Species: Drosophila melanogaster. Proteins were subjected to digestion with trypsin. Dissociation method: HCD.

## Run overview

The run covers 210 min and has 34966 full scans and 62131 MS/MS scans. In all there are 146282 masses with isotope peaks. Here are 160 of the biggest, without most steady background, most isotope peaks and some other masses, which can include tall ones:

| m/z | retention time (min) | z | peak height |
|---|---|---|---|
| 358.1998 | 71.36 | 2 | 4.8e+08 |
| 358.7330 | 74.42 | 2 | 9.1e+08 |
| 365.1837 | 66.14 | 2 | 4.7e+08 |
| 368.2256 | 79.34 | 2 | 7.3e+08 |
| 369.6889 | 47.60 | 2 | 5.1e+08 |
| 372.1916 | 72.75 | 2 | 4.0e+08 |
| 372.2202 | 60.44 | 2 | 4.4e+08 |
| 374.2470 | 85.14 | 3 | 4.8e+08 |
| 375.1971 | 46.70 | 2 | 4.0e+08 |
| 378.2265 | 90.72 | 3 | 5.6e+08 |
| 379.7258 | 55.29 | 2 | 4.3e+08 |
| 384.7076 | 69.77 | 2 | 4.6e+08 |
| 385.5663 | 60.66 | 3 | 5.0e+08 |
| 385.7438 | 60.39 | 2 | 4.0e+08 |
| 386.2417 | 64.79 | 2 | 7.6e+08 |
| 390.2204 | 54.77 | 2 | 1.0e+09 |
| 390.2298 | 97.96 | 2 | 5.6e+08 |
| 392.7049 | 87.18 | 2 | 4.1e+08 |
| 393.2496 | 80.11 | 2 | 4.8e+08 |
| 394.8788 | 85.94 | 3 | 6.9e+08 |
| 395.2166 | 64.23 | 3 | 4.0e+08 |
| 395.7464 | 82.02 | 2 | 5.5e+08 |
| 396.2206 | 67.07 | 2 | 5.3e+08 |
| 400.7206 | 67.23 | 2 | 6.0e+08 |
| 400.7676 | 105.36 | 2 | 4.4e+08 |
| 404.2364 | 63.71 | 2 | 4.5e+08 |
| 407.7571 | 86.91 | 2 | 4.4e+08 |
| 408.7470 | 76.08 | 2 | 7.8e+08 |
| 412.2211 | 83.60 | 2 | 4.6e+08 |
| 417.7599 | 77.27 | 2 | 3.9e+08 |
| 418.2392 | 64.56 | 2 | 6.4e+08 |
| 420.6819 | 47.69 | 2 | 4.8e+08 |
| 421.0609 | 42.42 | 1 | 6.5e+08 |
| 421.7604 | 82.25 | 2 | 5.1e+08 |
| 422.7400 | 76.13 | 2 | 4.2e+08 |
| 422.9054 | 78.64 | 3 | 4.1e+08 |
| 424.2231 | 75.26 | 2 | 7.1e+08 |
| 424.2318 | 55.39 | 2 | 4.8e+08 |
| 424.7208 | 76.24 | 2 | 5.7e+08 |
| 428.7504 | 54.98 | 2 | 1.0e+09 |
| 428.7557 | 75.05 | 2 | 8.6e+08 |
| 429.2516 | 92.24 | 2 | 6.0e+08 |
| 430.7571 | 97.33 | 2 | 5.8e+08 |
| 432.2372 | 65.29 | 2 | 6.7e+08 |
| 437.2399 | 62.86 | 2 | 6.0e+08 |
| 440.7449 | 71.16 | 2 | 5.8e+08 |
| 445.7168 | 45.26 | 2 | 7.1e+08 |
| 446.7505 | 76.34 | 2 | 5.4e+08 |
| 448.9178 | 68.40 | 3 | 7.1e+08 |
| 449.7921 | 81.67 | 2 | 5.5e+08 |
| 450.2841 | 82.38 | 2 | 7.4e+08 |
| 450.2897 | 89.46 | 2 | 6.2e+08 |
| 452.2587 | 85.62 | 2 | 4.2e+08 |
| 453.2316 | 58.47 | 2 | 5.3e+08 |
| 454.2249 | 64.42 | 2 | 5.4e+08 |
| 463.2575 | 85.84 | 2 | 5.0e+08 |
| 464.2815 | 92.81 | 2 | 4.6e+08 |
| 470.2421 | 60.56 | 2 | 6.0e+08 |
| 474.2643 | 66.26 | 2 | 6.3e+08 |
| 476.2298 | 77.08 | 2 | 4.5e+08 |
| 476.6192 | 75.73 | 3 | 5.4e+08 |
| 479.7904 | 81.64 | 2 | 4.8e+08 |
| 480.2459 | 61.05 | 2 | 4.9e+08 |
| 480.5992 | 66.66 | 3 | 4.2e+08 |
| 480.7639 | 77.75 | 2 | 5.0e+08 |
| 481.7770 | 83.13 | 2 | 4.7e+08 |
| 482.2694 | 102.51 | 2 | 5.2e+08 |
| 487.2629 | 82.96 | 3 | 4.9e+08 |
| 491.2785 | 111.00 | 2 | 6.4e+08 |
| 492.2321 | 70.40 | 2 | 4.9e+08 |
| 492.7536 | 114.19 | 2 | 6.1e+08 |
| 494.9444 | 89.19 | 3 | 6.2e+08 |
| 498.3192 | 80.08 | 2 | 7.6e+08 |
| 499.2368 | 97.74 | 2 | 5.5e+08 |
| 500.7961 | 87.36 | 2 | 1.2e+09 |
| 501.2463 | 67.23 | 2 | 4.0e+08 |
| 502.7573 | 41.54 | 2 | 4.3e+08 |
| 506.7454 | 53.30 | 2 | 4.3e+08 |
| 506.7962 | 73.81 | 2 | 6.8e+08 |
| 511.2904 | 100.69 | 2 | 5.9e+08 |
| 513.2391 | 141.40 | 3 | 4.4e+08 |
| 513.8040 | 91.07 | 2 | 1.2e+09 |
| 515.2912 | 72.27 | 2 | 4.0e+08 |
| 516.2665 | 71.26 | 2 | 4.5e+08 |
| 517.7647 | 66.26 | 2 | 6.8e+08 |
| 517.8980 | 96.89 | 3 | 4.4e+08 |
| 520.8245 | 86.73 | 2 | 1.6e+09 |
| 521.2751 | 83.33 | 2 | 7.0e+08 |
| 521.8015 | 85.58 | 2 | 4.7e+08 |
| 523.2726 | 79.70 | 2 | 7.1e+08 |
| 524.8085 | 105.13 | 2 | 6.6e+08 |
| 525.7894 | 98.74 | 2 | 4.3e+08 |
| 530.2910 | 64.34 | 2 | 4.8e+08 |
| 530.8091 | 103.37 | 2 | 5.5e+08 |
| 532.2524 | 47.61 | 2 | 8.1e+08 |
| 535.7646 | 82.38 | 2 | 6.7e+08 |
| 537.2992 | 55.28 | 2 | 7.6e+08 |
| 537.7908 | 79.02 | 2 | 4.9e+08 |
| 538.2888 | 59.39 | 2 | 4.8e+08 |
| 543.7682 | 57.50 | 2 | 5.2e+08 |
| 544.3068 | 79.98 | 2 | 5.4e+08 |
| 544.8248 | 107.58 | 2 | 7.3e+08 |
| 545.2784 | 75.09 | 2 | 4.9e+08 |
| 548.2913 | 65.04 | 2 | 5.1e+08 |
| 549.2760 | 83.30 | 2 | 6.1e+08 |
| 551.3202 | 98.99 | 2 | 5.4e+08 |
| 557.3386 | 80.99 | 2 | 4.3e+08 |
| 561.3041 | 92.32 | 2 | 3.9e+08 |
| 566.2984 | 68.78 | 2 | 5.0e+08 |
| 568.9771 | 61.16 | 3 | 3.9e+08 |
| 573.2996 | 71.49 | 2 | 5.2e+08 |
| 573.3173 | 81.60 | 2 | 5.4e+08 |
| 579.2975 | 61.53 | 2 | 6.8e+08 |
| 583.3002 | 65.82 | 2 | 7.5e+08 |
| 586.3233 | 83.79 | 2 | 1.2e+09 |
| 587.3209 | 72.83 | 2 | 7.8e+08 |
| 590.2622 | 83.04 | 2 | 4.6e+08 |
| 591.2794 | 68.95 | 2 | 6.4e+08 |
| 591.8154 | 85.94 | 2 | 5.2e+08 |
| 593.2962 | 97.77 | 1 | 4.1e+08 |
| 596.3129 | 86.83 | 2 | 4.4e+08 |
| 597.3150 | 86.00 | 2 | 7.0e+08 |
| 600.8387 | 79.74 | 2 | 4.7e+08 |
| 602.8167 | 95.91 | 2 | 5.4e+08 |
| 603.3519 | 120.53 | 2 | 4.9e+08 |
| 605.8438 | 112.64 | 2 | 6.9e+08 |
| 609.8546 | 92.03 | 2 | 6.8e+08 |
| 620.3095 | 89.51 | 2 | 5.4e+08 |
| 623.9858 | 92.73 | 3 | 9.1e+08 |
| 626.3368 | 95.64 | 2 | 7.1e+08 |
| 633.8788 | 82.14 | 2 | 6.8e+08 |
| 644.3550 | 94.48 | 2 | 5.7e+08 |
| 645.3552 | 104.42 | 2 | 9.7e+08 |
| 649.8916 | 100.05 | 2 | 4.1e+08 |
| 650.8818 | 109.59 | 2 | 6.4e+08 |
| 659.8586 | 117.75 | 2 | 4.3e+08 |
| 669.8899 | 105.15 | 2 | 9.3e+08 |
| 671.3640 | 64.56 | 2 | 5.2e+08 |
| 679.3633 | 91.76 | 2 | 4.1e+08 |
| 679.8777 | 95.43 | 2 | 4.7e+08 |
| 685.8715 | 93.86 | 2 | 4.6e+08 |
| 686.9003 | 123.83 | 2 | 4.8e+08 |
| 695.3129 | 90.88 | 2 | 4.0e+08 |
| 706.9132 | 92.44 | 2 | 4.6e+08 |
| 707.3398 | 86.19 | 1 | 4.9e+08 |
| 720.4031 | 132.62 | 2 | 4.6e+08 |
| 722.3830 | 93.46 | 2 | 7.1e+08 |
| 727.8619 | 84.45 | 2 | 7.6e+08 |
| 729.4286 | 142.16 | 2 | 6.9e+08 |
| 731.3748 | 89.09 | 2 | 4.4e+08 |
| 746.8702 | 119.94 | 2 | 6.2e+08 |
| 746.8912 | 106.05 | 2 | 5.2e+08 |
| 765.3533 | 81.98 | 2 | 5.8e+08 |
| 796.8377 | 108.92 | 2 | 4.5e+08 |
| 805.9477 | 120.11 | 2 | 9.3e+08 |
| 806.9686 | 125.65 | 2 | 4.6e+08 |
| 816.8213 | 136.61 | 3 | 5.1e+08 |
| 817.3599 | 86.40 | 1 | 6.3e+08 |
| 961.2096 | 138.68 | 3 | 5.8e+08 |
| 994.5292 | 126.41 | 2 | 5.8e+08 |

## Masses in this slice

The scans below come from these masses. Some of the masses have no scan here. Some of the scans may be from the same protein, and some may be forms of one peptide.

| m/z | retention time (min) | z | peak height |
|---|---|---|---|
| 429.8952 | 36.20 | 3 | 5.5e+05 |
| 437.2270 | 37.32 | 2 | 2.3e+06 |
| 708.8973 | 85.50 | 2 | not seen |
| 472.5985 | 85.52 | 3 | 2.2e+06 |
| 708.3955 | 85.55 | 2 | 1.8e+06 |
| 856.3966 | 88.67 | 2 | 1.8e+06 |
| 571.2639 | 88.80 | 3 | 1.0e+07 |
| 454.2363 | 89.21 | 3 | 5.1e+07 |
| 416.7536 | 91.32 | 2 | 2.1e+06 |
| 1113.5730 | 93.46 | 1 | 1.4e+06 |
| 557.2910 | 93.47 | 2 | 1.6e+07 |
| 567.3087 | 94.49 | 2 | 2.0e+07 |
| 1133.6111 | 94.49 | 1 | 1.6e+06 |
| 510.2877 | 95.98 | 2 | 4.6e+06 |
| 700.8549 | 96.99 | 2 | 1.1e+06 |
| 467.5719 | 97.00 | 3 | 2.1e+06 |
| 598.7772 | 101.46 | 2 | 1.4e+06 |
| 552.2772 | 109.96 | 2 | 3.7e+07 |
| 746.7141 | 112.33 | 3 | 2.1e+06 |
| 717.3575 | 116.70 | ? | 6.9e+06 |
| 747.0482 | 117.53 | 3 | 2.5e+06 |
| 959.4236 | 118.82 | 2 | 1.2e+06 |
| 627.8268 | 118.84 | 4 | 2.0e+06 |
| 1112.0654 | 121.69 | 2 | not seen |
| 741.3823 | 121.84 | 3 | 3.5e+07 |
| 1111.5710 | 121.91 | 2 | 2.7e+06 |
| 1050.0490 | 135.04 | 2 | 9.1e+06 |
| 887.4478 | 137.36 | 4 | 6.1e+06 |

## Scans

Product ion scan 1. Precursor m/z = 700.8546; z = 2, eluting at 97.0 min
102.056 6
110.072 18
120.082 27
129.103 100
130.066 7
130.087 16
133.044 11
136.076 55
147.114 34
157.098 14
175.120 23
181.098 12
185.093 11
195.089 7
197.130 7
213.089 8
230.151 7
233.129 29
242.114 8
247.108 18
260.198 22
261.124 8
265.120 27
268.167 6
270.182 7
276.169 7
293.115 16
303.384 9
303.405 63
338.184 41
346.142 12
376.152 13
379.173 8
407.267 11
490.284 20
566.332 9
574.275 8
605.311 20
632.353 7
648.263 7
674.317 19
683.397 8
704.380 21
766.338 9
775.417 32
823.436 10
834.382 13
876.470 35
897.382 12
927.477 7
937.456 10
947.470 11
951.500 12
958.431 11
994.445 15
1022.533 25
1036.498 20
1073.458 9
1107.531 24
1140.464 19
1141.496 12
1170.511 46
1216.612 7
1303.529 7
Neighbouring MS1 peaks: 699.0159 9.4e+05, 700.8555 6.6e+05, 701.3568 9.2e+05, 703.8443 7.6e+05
Suggested sequence: SPGHAQTWEFLK
Certainty: 99%
Source protein: Ubiquinone biosynthesis protein COQ9, mitochondrial (Coq9, Q8MKN0)
Peak labels: 129.103 -> y1-H2O | 147.114 -> y1 | 120.082 -> immonium F | 1022.533 -> y8 | 260.198 -> y2 | 704.380 -> y5-H2O | 110.072 -> immonium H | 130.087 -> y1-NH3 | 994.445 -> b9 | 157.098 -> a2 | 1141.496 -> b10 | 951.500 -> y7 | 185.093 -> b2 | 407.267 -> y3 | 823.436 -> y6 | 242.114 -> b3 | 379.173 -> b4 | 1216.612 -> y10 | 102.056 -> immonium E
Probably co-isolated: EYAC(cam)TAVDMIAR, 2+, precursor 700.32. Ions: 175.120 -> y1 | 293.115 -> b2 | 490.284 -> y4 | 605.311 -> y5 | 775.417 -> y7 | 876.470 -> y8 | 1036.498 -> y9 | 1107.531 -> y10

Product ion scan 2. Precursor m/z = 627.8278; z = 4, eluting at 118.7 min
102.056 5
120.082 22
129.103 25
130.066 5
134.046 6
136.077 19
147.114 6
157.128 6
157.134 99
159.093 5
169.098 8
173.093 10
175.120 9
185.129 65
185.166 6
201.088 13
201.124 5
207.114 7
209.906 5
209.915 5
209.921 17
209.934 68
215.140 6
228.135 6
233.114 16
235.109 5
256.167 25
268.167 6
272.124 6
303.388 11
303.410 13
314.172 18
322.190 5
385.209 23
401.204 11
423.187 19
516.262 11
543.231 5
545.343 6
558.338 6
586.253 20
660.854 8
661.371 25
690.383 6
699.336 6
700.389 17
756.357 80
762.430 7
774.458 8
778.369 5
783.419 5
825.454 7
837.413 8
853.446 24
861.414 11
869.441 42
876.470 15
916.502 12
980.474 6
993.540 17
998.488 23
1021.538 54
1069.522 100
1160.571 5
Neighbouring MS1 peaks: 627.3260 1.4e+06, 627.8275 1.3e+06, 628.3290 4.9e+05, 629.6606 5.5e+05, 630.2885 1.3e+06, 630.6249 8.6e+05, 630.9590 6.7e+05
Suggested sequence: ERVMIATQEEMESAKLPLEFR as its M+1 isotope
Certainty: 85%
Runners-up: anything else (15%)
Source protein: NADH dehydrogenase [ubiquinone] 1 beta subcomplex subunit 7 (ND-B18, Q9VXZ0)
Peak labels: 661.371 -> y5 | 120.082 -> immonium F | 700.389 -> b6 | 516.262 -> b4 | 175.120 -> y1 | 774.458 -> y6 | 660.854 -> y11 2+ | 322.190 -> y2 | 783.419 -> b7-H2O | 102.056 -> a1

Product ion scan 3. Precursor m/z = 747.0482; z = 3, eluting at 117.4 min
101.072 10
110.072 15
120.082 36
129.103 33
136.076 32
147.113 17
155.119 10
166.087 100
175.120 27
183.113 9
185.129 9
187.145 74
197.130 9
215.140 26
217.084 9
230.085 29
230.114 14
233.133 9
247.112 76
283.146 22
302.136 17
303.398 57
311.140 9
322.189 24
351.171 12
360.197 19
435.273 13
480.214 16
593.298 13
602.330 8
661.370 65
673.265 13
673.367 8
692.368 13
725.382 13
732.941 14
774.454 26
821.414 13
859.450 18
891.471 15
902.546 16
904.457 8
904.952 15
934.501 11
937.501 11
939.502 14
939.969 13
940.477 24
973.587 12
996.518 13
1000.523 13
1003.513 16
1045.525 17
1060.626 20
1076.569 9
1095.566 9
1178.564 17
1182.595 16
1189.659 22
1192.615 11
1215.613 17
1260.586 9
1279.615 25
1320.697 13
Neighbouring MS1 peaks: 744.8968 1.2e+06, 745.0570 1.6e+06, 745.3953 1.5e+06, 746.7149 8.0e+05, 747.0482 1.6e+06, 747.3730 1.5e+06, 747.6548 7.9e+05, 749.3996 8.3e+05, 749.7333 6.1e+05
Suggested sequence: VM(ox)IATQEEMESAKLPLEFR as its M+1 isotope
Certainty: 99%
Source protein: NADH dehydrogenase [ubiquinone] 1 beta subcomplex subunit 7 (ND-B18, Q9VXZ0)
Peak labels: 247.112 -> b2 | 661.370 -> y5 | 120.082 -> immonium F | 175.120 -> y1 | 774.454 -> y6 | 322.189 -> y2 | 940.477 -> y16 2+ isotope | 1189.659 -> y10 | 1060.626 -> y9 | 360.197 -> b3 | 902.546 -> y7 | 904.952 -> y15 2+ isotope | 996.518 -> y17 2+ | 725.382 -> y12 2+ | 939.969 -> y16 2+ | 1320.697 -> y11 | 973.587 -> y8 | 101.072 -> immonium Q | 183.113 -> b2-CH4SO | 904.457 -> y15 2+

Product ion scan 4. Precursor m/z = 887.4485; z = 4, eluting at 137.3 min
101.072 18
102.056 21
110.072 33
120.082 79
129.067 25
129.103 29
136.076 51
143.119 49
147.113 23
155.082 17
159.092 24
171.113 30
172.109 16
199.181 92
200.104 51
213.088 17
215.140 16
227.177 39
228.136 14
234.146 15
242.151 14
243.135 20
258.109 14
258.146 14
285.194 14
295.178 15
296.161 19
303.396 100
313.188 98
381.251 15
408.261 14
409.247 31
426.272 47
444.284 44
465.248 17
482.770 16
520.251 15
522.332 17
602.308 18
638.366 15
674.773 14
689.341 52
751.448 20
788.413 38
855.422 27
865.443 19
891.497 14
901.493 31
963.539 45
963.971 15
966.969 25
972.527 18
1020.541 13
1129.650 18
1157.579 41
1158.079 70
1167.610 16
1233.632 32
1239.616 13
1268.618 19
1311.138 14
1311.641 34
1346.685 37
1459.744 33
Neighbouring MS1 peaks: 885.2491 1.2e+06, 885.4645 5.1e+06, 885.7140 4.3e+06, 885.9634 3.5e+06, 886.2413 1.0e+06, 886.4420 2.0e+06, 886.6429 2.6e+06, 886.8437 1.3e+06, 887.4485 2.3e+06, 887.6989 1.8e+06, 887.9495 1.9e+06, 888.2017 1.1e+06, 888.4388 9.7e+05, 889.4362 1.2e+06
Suggested sequence: QAIILGAEESGYPSVVHGMFPEGGFALVSHFNGK as its M+1 isotope
Certainty: 90%
Source protein: Ubiquinone biosynthesis protein COQ9, mitochondrial (Coq9, Q8MKN0)
Peak labels: 313.188 -> b3 | 199.181 -> int(II-CO) | 120.082 -> immonium F | 1158.079 -> y22 2+ isotope | 689.341 -> y6 | 136.076 -> immonium Y | 200.104 -> b2 | 143.119 -> int(LG-CO) | 426.272 -> b4 | 1157.579 -> y22 2+ | 227.177 -> int(II) | 788.413 -> y7 | 1311.641 -> y25 2+ isotope | 1459.744 -> y14 | 110.072 -> immonium H | 1233.632 -> y12 | 901.493 -> y8 | 409.247 -> b4-NH3 | 171.113 -> int(LG) | 129.103 -> y1-H2O | 129.067 -> int(GA) | 147.113 -> y1 | 102.056 -> immonium E | 296.161 -> b3-NH3 | 972.527 -> y9 | 602.308 -> y5 | 101.072 -> a1 | 465.248 -> y4 | 522.332 -> b5-NH3 | 172.109 -> a2 | 295.178 -> b3-H2O | 408.261 -> b4-H2O | 1311.138 -> y25 2+ | 258.109 -> int(GAE) | 242.151 -> int(LGA) | 285.194 -> a3

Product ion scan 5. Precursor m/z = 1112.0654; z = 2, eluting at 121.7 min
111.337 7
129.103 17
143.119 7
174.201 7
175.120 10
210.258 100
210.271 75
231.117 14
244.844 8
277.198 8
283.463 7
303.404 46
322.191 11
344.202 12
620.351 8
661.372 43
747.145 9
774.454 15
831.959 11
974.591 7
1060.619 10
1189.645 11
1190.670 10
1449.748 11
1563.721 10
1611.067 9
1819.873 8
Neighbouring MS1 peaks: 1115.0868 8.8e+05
Suggested sequence: VMIATQEEMESAKLPLEFR as its M+1 isotope
Certainty: 80%
Runners-up: VMIATQ(deam)EEMESAKLPLEFR (15%)
The 1 Da shift has two readings: isotope or deamidation.
Source protein: NADH dehydrogenase [ubiquinone] 1 beta subcomplex subunit 7 (ND-B18, Q9VXZ0)
Peak labels under the best match: 661.372 -> y5 | 774.454 -> y6 | 231.117 -> b2 | 344.202 -> b3 | 1449.748 -> y12 | 322.191 -> y2 | 1060.619 -> y9 | 175.120 -> y1

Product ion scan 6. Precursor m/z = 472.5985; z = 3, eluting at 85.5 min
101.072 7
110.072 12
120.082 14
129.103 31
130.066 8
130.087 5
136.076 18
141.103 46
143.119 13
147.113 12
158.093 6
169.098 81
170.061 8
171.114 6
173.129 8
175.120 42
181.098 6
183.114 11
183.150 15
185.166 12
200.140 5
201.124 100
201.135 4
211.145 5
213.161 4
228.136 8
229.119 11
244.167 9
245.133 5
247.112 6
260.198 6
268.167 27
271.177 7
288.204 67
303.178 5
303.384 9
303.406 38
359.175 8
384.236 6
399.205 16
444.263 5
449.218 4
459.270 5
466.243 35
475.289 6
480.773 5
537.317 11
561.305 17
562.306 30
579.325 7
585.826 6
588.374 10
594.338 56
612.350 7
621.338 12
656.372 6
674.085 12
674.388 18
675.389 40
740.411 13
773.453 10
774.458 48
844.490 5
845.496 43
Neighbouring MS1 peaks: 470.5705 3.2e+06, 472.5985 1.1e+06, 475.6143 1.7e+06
Suggested sequence: DLNLRQPIYQR
Certainty: 99%
Source protein: S-adenosylmethionine synthase (Sams, P40320)
Peak labels: 201.124 -> a2 | 594.338 -> y9 2+ | 175.120 -> y1 | 466.243 -> y3 | 562.306 -> y4-NH3 | 136.076 -> immonium Y | 740.411 -> b6 | 621.338 -> b10 2+ | 537.317 -> y8 2+ | 229.119 -> b2 | 579.325 -> y4 | 101.072 -> immonium Q | 612.350 -> b5 | 585.826 -> y9-NH3 2+ | 384.236 -> int(NLR) | 158.093 -> y1-NH3 | 480.773 -> y7 2+ | 303.178 -> y2 | 449.218 -> y3-NH3

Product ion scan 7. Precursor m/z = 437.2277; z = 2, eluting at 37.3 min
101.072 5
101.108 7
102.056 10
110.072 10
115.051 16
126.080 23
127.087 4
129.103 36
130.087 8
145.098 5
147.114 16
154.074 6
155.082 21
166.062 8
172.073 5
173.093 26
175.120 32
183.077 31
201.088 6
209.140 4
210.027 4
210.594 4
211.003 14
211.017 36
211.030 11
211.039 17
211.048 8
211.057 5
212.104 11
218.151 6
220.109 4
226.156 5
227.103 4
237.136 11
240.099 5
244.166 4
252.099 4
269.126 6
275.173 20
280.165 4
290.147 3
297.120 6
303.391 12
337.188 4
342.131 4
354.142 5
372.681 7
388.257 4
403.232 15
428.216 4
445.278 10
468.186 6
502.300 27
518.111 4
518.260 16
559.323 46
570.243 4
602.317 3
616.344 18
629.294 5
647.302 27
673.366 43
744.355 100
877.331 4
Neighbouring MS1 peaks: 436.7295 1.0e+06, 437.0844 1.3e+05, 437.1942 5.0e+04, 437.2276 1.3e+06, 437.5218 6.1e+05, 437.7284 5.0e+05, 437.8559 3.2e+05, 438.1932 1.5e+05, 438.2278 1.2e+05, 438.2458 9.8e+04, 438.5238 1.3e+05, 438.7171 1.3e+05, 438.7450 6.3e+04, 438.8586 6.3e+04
Suggested sequence: EAGGGGGLGAK
Certainty: 99%
Source protein: Ubiquinone biosynthesis protein COQ9, mitochondrial (Coq9, Q8MKN0)
Peak labels: 559.323 -> y7 | 673.366 -> y9 | 129.103 -> y1-H2O | 183.077 -> b2-H2O | 502.300 -> y6 | 173.093 -> a2 | 275.173 -> y3 | 616.344 -> y8 | 147.114 -> y1 | 445.278 -> y5 | 102.056 -> a1 | 130.087 -> y1-NH3 | 101.108 -> immonium K | 297.120 -> b4-H2O | 201.088 -> b2 | 218.151 -> y2 | 468.186 -> b7-H2O | 172.073 -> int(GGG) | 240.099 -> b3-H2O | 354.142 -> b5-H2O | 337.188 -> y9 2+ | 388.257 -> y4 | 280.165 -> y7 2+

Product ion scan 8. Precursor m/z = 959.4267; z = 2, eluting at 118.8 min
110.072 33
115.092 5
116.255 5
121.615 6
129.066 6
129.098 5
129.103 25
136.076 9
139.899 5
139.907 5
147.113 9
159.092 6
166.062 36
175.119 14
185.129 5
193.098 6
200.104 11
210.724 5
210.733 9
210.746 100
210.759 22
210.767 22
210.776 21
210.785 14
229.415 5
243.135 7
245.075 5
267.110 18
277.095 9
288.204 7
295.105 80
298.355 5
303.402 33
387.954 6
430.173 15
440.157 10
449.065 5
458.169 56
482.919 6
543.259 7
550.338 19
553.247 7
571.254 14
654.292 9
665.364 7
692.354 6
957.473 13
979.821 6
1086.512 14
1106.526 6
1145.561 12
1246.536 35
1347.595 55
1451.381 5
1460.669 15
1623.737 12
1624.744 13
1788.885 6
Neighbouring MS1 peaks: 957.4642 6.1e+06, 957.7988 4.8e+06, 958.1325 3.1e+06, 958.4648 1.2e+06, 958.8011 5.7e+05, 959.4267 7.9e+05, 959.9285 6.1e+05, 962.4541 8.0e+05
Suggested sequence: (fo)-HEYLTC(cam)EYEDYVLR
Certainty: 90%
Source protein: NADH dehydrogenase [ubiquinone] 1 beta subcomplex subunit 7 (ND-B18, Q9VXZ0)
Peak labels: 295.105 -> b2 | 458.169 -> b3 | 1347.595 -> y10 | 166.062 -> b1 | 1246.536 -> y9 | 110.072 -> immonium H | 550.338 -> y4 | 267.110 -> a2 | 430.173 -> a3 | 1460.669 -> y11 | 175.119 -> y1 | 571.254 -> b4 | 1086.512 -> y8 | 957.473 -> y7 | 1624.744 -> y12 isotope | 1623.737 -> y12 | 440.157 -> b3-H2O | 136.076 -> immonium Y | 277.095 -> b2-H2O | 654.292 -> b5-H2O | 543.259 -> a4 | 665.364 -> y5 | 288.204 -> y2 | 553.247 -> b4-H2O

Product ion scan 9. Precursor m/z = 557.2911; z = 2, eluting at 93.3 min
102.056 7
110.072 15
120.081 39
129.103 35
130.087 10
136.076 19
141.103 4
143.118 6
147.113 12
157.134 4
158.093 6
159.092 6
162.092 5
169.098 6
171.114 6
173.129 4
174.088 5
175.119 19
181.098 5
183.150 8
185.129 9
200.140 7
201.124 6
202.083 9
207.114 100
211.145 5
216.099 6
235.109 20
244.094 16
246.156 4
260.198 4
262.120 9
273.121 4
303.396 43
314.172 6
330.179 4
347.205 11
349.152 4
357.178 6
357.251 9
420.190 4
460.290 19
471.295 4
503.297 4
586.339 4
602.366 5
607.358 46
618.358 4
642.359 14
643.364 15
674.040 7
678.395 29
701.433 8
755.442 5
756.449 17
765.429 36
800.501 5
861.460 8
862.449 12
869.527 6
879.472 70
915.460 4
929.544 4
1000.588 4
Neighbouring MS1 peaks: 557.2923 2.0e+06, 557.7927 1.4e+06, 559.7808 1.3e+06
Suggested sequence: SFNSAFITAR
Certainty: 99%
Source protein: Ubiquinone biosynthesis protein COQ9, mitochondrial (Coq9, Q8MKN0)
Peak labels: 207.114 -> a2 | 879.472 -> y8 | 607.358 -> y5 | 120.081 -> immonium F | 765.429 -> y7 | 678.395 -> y6 | 235.109 -> b2 | 175.119 -> y1 | 460.290 -> y4 | 862.449 -> y8-NH3 | 347.205 -> y3 | 202.083 -> int(NS) | 262.120 -> int(FN) | 861.460 -> y8-H2O | 158.093 -> y1-NH3 | 174.088 -> int(NS-CO) | 420.190 -> int(FNSA) | 349.152 -> b3 | 330.179 -> y3-NH3 | 246.156 -> y2 | 273.121 -> int(NSA)

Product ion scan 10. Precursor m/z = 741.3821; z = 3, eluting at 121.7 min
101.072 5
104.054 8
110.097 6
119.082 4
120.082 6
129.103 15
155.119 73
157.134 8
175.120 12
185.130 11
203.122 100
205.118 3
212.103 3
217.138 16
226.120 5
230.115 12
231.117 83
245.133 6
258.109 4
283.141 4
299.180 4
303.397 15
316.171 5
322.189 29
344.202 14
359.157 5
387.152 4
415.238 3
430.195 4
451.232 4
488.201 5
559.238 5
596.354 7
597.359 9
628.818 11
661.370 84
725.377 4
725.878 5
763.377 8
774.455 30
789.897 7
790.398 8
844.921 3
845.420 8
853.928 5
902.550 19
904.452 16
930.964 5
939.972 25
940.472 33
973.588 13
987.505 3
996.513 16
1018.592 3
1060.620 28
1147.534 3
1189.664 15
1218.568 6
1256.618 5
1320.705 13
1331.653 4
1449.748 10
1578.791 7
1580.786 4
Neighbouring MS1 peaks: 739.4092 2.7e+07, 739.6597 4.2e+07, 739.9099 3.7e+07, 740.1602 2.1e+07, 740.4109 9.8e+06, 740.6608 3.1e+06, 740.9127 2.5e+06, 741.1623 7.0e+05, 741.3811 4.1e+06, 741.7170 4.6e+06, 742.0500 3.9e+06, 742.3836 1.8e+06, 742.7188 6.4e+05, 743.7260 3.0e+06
Suggested sequence: VMIATQEEMESAKLPLEFR
Certainty: 99%
Source protein: NADH dehydrogenase [ubiquinone] 1 beta subcomplex subunit 7 (ND-B18, Q9VXZ0)
Peak labels: 203.122 -> a2 | 661.370 -> y5 | 231.117 -> b2 | 940.472 -> y16 2+ isotope | 774.455 -> y6 | 322.189 -> y2 | 1060.620 -> y9 | 939.972 -> y16 2+ | 902.550 -> y7 | 996.513 -> y17 2+ | 904.452 -> y15 2+ | 217.138 -> int(MI-CO) | 1189.664 -> y10 | 344.202 -> b3 | 1320.705 -> y11 | 973.588 -> y8 | 175.120 -> y1 | 230.115 -> int(TQ) | 185.130 -> int(IA) | 1449.748 -> y12 | 845.420 -> y14-NH3 2+ | 157.134 -> int(IA-CO) | 790.398 -> y13 2+ isotope | 104.054 -> immonium M | 789.897 -> y13 2+ | 1578.791 -> y13 | 245.133 -> int(MI) | 120.082 -> immonium F | 101.072 -> immonium Q | 853.928 -> y14 2+ | 930.964 -> y16-H2O 2+ | 359.157 -> int(TQE) | 226.120 -> y3 2+ | 725.878 -> y12 2+ isotope | 316.171 -> int(MIA) | 488.201 -> int(TQEE) | 430.195 -> int(ATQE) | 451.232 -> y3 | 258.109 -> int(QE) | 387.152 -> int(QEE) | 725.377 -> y12 2+ | 987.505 -> y17-H2O 2+ | 415.238 -> b4 | 844.921 -> y14-H2O 2+ | 212.103 -> int(TQ-H2O)

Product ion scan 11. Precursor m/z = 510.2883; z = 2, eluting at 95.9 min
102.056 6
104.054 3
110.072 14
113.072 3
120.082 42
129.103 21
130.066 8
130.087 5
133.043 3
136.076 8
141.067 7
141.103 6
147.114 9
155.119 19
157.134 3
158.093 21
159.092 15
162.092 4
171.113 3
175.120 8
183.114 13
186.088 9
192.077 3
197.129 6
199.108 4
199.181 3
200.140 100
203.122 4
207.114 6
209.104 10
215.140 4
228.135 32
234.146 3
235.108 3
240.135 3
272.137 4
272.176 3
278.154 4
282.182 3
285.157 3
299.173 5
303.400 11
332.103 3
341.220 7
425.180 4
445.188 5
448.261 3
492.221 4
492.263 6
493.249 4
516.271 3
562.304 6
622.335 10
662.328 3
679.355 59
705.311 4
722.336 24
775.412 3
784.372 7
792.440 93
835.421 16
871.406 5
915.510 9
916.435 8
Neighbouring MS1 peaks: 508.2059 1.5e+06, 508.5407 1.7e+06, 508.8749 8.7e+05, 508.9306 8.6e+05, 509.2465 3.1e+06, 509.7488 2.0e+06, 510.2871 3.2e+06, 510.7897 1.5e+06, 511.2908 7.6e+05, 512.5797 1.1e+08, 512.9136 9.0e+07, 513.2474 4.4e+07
Suggested sequence: NILGLGYNR
Certainty: 98%
Source protein: Ubiquinone biosynthesis protein COQ9, mitochondrial (Coq9, Q8MKN0)
Peak labels: 200.140 -> a2 | 792.440 -> y7 | 679.355 -> y6 | 228.135 -> b2 | 158.093 -> y1-NH3 | 622.335 -> y5 | 175.120 -> y1 | 136.076 -> immonium Y | 341.220 -> b3 | 492.221 -> y4-NH3 | 272.137 -> y2-NH3 | 775.412 -> y7-NH3 | 662.328 -> y6-NH3 | 171.113 -> int(LG)

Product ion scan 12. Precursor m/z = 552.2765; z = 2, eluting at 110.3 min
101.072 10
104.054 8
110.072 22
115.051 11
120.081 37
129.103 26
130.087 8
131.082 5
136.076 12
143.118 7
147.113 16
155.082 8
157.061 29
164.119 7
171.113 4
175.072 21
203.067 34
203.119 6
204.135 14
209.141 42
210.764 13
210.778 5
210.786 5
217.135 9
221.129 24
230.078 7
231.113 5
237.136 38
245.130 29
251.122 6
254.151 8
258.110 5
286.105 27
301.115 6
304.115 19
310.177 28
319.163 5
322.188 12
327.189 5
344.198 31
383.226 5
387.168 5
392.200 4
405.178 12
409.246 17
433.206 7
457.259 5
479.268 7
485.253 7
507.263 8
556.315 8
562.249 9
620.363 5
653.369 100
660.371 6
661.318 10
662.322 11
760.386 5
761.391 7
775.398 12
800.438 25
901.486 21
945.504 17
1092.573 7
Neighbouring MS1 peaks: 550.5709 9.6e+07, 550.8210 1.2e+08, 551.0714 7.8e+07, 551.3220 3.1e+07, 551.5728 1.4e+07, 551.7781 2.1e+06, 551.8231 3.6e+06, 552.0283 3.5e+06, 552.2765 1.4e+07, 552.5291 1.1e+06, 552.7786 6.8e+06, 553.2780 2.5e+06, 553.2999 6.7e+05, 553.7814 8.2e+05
Suggested sequence: SDTFPFVYK
Certainty: 99%
Source protein: NADH dehydrogenase [ubiquinone] 1 beta subcomplex subunit 7 (ND-B18, Q9VXZ0)
Peak labels: 653.369 -> y5 | 120.081 -> immonium F | 203.067 -> b2 | 344.198 -> int(PFV) | 245.130 -> int(FP) | 310.177 -> y2 | 286.105 -> b3-H2O | 129.103 -> y1-H2O | 800.438 -> y6 | 175.072 -> a2 | 901.486 -> y7 | 304.115 -> b3 | 409.246 -> y3 | 147.113 -> y1 | 136.076 -> immonium Y | 217.135 -> int(FP-CO) | 130.087 -> y1-NH3 | 556.315 -> y4 | 507.263 -> int(PFVY) | 327.189 -> y5 2+ | 392.200 -> int(FPF)

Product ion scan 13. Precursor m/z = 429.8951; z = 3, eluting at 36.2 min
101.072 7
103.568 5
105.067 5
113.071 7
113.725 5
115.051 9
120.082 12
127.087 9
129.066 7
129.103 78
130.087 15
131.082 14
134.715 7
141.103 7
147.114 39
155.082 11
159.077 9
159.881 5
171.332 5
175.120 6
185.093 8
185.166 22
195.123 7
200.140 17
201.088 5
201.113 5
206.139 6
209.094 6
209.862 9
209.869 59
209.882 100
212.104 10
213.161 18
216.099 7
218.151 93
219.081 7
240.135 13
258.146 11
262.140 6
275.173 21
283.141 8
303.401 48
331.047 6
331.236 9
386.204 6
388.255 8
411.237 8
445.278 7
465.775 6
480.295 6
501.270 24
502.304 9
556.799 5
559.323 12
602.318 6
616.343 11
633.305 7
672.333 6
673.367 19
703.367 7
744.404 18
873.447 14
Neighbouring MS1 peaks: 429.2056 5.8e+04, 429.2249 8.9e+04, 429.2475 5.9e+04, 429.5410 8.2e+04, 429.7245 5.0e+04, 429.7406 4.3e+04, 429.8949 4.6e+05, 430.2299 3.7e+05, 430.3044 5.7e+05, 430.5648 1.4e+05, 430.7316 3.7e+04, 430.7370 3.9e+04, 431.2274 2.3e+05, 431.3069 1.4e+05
Against scan 7, the neutral mass is about 414.22 Da heavier. Recurring here: scan 7's y2, y3, y4, y5, y6, y7, y8 and y9.
Suggested sequence: ASQKEAGGGGGLGAK
Certainty: 99%
Source protein: Ubiquinone biosynthesis protein COQ9, mitochondrial (Coq9, Q8MKN0)
Peak labels: 218.151 -> y2 | 129.103 -> y1-H2O | 147.114 -> y1 | 501.270 -> y12 2+ | 275.173 -> y3 | 673.367 -> y9 | 744.404 -> y10 | 200.140 -> y2-H2O | 130.087 -> y1-NH3 | 873.447 -> y11 | 131.082 -> a2 | 559.323 -> y7 | 258.146 -> y3-NH3 | 616.343 -> y8 | 159.077 -> b2 | 502.304 -> y6 | 388.255 -> y4 | 101.072 -> immonium Q | 445.278 -> y5 | 386.204 -> int(QKE) | 672.333 -> b7

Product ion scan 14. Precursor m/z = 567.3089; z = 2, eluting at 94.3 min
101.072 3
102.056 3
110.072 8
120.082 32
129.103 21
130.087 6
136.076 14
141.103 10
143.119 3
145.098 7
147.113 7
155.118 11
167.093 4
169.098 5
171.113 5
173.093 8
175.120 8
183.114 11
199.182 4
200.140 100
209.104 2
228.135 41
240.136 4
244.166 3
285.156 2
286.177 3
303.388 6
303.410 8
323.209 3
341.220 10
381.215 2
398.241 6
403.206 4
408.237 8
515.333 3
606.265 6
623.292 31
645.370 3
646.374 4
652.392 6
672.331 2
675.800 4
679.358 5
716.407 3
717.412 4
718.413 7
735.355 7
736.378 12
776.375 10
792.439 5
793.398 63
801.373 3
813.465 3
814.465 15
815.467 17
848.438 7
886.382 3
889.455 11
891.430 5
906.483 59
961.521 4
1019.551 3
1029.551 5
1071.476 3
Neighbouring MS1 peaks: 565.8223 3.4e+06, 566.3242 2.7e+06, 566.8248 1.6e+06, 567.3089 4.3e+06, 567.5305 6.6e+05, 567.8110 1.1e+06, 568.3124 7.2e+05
Relative to scan 11, the neutral mass is about 114.04 Da heavier. The peaks in common include that scan's b2 and b3. Shifted by that mass: scan 11's y5 to 736.378 (y6 here), y6 to 793.398 (y7 here), y7 to 906.483 (y8 here).
Suggested sequence: NILGLGYNRN
Certainty: 99%
Source protein: Ubiquinone biosynthesis protein COQ9, mitochondrial (Coq9, Q8MKN0)
Peak labels: 200.140 -> a2 | 793.398 -> y7 | 906.483 -> y8 | 228.135 -> b2 | 623.292 -> y5 | 136.076 -> immonium Y | 736.378 -> y6 | 889.455 -> y8-NH3 | 776.375 -> y7-NH3 | 341.220 -> b3 | 398.241 -> b4 | 606.265 -> y5-NH3 | 171.113 -> int(LG) | 403.206 -> y3 | 143.119 -> int(LG-CO) | 323.209 -> b3-H2O | 381.215 -> b4-NH3

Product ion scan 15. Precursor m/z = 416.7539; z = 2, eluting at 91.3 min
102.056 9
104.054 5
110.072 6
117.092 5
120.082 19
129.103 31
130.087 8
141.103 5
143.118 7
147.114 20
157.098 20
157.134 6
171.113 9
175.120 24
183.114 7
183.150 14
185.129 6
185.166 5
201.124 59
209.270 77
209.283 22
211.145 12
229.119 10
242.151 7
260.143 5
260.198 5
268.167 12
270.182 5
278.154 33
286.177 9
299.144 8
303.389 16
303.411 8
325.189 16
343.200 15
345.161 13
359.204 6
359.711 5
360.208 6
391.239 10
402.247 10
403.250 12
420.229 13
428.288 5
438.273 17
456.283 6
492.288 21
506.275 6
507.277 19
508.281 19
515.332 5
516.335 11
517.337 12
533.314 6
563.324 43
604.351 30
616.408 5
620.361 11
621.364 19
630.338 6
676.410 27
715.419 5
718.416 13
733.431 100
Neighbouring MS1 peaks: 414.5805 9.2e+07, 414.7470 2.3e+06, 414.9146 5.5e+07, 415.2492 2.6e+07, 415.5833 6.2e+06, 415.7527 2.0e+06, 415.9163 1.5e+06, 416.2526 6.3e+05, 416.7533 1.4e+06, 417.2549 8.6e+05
Suggested sequence: VGLATIMK
Certainty: 99%
Source protein: Ubiquinone biosynthesis protein COQ9, mitochondrial (Coq9, Q8MKN0)
Peak labels: 733.431 -> y7 | 563.324 -> y5 | 278.154 -> y2 | 129.103 -> a2 | 676.410 -> y6 | 492.288 -> y4 | 157.098 -> b2 | 147.114 -> y1 | 343.200 -> int(GLAT) | 268.167 -> int(LAT-H2O) | 391.239 -> y3 | 286.177 -> int(LAT) | 130.087 -> y1-NH3 | 242.151 -> int(GLA) | 715.419 -> y7-H2O | 260.143 -> y2-H2O | 270.182 -> b3 | 104.054 -> immonium M

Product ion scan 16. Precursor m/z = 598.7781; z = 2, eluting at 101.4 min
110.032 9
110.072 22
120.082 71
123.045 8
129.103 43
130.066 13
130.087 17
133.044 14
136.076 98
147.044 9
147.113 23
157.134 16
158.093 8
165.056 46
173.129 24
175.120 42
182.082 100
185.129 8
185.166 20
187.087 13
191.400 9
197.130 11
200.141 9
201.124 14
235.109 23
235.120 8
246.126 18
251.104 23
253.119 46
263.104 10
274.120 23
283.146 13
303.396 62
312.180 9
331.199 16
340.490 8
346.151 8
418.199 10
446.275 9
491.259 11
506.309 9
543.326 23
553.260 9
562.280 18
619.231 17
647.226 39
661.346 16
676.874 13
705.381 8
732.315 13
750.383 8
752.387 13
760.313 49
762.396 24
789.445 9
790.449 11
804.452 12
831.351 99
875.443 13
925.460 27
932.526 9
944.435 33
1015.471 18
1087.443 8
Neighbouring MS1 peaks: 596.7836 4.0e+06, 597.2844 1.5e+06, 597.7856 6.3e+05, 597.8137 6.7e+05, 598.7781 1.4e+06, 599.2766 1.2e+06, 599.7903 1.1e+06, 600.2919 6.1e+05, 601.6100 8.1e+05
Suggested sequence: DYC(cam)AHLAIAY
Certainty: 99%
Source protein: NADH dehydrogenase [ubiquinone] 1 beta subcomplex subunit 7 (ND-B18, Q9VXZ0)
Peak labels: 182.082 -> y1 | 831.351 -> b7 | 136.076 -> immonium Y | 760.313 -> b6 | 253.119 -> y2 | 647.226 -> b5 | 944.435 -> b8 | 251.104 -> a2 | 235.109 -> y2-H2O | 110.072 -> immonium H | 1015.471 -> b9 | 619.231 -> a5 | 133.044 -> immonium C(cam) | 732.315 -> a6

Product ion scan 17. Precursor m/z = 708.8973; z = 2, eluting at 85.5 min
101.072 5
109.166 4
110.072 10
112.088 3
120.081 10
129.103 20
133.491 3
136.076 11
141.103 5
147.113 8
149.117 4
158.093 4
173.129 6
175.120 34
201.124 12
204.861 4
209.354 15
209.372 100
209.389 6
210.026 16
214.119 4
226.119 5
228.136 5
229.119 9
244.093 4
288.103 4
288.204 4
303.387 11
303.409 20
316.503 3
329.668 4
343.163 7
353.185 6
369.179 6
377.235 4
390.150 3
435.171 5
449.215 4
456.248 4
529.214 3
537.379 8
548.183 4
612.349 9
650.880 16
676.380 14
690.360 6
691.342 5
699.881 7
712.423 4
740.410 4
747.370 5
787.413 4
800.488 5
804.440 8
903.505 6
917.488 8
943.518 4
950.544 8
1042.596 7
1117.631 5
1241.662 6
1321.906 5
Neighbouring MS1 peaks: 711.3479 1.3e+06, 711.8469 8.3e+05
Suggested sequence: DLNLRQPIYQR as its M+1 isotope
Certainty: 99%
Source protein: S-adenosylmethionine synthase (Sams, P40320)
Peak labels: 175.120 -> y1 | 650.880 -> y10 2+ | 676.380 -> y5 | 201.124 -> a2 | 136.076 -> immonium Y | 229.119 -> b2 | 612.349 -> b5 | 804.440 -> y6 | 950.544 -> b8 | 699.881 -> p-NH3 2+ | 343.163 -> b3 | 1241.662 -> b10 | 101.072 -> immonium Q | 787.413 -> y6-NH3 | 158.093 -> y1-NH3 | 740.410 -> b6 | 456.248 -> b4 | 449.215 -> y3-NH3 | 943.518 -> y7-NH3 | 112.088 -> immonium R-NH3

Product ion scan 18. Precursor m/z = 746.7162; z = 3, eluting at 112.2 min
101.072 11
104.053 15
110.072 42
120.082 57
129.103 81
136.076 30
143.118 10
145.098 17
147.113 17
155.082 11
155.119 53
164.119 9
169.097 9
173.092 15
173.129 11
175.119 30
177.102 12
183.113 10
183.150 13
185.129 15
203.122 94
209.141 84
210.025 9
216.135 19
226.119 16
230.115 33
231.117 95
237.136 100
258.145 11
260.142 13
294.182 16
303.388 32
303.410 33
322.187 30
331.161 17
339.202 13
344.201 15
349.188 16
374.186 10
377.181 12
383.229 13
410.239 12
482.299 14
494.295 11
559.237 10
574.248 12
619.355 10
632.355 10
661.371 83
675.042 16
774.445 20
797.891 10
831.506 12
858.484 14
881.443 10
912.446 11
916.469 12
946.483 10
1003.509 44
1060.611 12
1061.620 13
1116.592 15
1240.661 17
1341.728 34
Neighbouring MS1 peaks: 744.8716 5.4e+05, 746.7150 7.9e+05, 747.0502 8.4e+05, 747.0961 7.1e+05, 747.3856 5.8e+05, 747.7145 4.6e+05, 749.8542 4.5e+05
Compared with scan 10, this peptide measures about 16.00 Da heavier. Recurring here: that scan's b2, b3, y1, y2, y3 2+, y5, y6 and y9. Moved by the same mass, divided by the ion's charge: that scan's y13 2+ to 797.891, y15 2+ to 912.446.
Suggested sequence: VMIATQEEM(ox)ESAKLPLEFR
Certainty: 99%
Source protein: NADH dehydrogenase [ubiquinone] 1 beta subcomplex subunit 7 (ND-B18, Q9VXZ0)
Peak labels: 231.117 -> b2 | 203.122 -> a2 | 661.371 -> y5 | 120.082 -> immonium F | 322.187 -> y2 | 175.119 -> y1 | 774.445 -> y6 | 226.119 -> y3 2+ | 344.201 -> b3 | 104.053 -> immonium M | 1061.620 -> y9 isotope | 1060.611 -> y9 | 912.446 -> y15 2+ | 101.072 -> immonium Q | 797.891 -> y13 2+

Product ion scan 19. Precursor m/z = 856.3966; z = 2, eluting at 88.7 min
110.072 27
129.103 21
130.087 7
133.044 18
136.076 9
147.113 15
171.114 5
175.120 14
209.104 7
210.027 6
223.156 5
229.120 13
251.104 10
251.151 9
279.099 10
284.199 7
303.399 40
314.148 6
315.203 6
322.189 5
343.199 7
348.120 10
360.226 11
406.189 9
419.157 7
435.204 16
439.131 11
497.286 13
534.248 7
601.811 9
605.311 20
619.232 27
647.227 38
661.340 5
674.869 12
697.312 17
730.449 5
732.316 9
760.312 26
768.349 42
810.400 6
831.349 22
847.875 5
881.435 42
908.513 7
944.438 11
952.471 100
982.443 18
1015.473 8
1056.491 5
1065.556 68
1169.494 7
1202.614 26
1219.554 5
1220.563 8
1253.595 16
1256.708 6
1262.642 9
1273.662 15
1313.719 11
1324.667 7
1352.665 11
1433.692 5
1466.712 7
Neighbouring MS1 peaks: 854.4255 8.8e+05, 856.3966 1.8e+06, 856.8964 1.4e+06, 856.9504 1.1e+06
Compared with scan 16, the neutral mass is about 515.24 Da heavier. Recurring here: that scan's b5, b6, b7, b8 and b9. Moved by the same mass: that scan's y1 to 697.312 (y5 here), y2 to 768.349 (y6 here).
Suggested sequence: DYC(cam)AHLAIAYQAC(cam)R
Certainty: 90%
Source protein: NADH dehydrogenase [ubiquinone] 1 beta subcomplex subunit 7 (ND-B18, Q9VXZ0)
Peak labels: 952.471 -> y8 | 1065.556 -> y9 | 881.435 -> y7 | 768.349 -> y6 | 647.227 -> b5 | 110.072 -> immonium H | 619.232 -> a5 | 1202.614 -> y10 | 760.312 -> b6 | 831.349 -> b7 | 133.044 -> immonium C(cam) | 697.312 -> y5 | 1273.662 -> y11 | 175.120 -> y1 | 439.131 -> b3 | 944.438 -> b8 | 251.104 -> a2 | 279.099 -> b2 | 601.811 -> y10 2+ | 406.189 -> y3 | 732.316 -> a6 | 251.151 -> int(HL) | 136.076 -> immonium Y | 1015.473 -> b9 | 209.104 -> int(AH) | 534.248 -> y4 | 1433.692 -> y12 | 322.189 -> int(AHL) | 223.156 -> int(HL-CO) | 847.875 -> p-NH3 2+

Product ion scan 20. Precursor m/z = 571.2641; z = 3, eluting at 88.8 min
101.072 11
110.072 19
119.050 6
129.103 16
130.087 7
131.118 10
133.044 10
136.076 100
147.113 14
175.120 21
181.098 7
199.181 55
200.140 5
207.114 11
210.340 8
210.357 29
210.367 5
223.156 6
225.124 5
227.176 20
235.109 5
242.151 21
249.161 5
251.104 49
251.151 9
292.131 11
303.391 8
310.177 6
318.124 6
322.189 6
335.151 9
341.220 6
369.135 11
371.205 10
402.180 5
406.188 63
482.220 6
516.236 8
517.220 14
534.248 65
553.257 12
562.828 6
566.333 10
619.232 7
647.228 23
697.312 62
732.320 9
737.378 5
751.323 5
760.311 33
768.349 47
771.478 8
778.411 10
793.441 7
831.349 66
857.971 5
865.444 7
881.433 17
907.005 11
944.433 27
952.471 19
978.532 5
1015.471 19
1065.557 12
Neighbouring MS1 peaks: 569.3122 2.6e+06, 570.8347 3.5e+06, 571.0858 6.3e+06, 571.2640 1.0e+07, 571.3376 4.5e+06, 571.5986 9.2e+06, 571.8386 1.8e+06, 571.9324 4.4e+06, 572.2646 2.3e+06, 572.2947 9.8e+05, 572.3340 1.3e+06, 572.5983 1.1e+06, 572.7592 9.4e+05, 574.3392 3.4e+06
The same neutral mass as scan 19, at another charge and at about the same time. Shared peaks include scan 19's y1, y3, y4, y5, y6, y7, y8 and y9.
Suggested sequence: DYC(cam)AHLAIAYQAC(cam)R
Certainty: 99%
Source protein: NADH dehydrogenase [ubiquinone] 1 beta subcomplex subunit 7 (ND-B18, Q9VXZ0)
Peak labels: 136.076 -> immonium Y | 831.349 -> b7 | 534.248 -> y4 | 406.188 -> y3 | 697.312 -> y5 | 251.104 -> a2 | 768.349 -> y6 | 760.311 -> b6 | 944.433 -> b8 | 647.228 -> b5 | 175.120 -> y1 | 110.072 -> immonium H | 1015.471 -> b9 | 952.471 -> y8 | 881.433 -> y7 | 517.220 -> y4-NH3 | 1065.557 -> y9 | 207.114 -> int(AY-CO) | 369.135 -> int(C(cam)AH) | 101.072 -> immonium Q | 292.131 -> int(YQ) | 133.044 -> immonium C(cam) | 251.151 -> int(HL) | 335.151 -> y2 | 732.320 -> a6 | 516.236 -> y4-H2O | 619.232 -> a5 | 318.124 -> y2-NH3 | 322.189 -> int(AHL) | 482.220 -> int(C(cam)AHL) | 223.156 -> int(HL-CO) | 235.109 -> int(AY) | 751.323 -> y6-NH3

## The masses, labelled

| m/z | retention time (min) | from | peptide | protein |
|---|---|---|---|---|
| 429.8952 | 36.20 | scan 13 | ASQKEAGGGGGLGAK | Coq9 |
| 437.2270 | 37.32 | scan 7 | EAGGGGGLGAK | Coq9 |
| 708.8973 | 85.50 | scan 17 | DLNLRQPIYQR as its M+1 isotope | Sams |
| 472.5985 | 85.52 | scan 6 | DLNLRQPIYQR | Sams |
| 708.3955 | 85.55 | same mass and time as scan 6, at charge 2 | DLNLRQPIYQR | Sams |
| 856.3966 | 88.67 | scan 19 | DYC(cam)AHLAIAYQAC(cam)R | ND-B18 |
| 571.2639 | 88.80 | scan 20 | DYC(cam)AHLAIAYQAC(cam)R | ND-B18 |
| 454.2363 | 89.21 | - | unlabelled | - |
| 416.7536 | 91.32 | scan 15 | VGLATIMK | Coq9 |
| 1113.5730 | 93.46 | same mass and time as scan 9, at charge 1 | SFNSAFITAR | Coq9 |
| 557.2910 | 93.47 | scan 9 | SFNSAFITAR | Coq9 |
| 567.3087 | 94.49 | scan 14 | NILGLGYNRN | Coq9 |
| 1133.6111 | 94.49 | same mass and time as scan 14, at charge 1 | NILGLGYNRN | Coq9 |
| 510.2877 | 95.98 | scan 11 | NILGLGYNR | Coq9 |
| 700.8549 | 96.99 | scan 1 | SPGHAQTWEFLK | Coq9 |
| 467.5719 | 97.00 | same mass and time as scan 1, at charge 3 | SPGHAQTWEFLK | Coq9 |
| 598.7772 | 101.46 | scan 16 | DYC(cam)AHLAIAY | ND-B18 |
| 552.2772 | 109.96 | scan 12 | SDTFPFVYK | ND-B18 |
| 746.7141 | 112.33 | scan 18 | VMIATQEEM(ox)ESAKLPLEFR | ND-B18 |
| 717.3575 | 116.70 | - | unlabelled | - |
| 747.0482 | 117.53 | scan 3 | VM(ox)IATQEEMESAKLPLEFR as its M+1 isotope | ND-B18 |
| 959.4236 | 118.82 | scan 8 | (fo)-HEYLTC(cam)EYEDYVLR | ND-B18 |
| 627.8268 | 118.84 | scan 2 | ERVMIATQEEMESAKLPLEFR as its M+1 isotope | ND-B18 |
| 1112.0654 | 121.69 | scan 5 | VMIATQEEMESAKLPLEFR as its M+1 isotope (uncertain) | ND-B18 |
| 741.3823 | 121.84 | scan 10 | VMIATQEEMESAKLPLEFR | ND-B18 |
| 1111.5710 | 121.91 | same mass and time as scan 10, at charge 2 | VMIATQEEMESAKLPLEFR | ND-B18 |
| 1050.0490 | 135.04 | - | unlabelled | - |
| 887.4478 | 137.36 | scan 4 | QAIILGAEESGYPSVVHGMFPEGGFALVSHFNGK as its M+1 isotope | Coq9 |

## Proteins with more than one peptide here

- Scans 1, 4, 7, 9, 11, 13, 14 and 15: 8 peptides of Ubiquinone biosynthesis protein COQ9, mitochondrial (Coq9, Q8MKN0). These scans cover residues 76-90, 129-162, 252-259, 270-281 and 307-326 of its 326 residues.
- Scans 2, 3, 5, 8, 10, 12, 16, 18, 19 and 20: 6 peptides of NADH dehydrogenase [ubiquinone] 1 beta subcomplex subunit 7 (ND-B18, Q9VXZ0). These scans cover residues 34-77 and 83-96 of its 117 residues.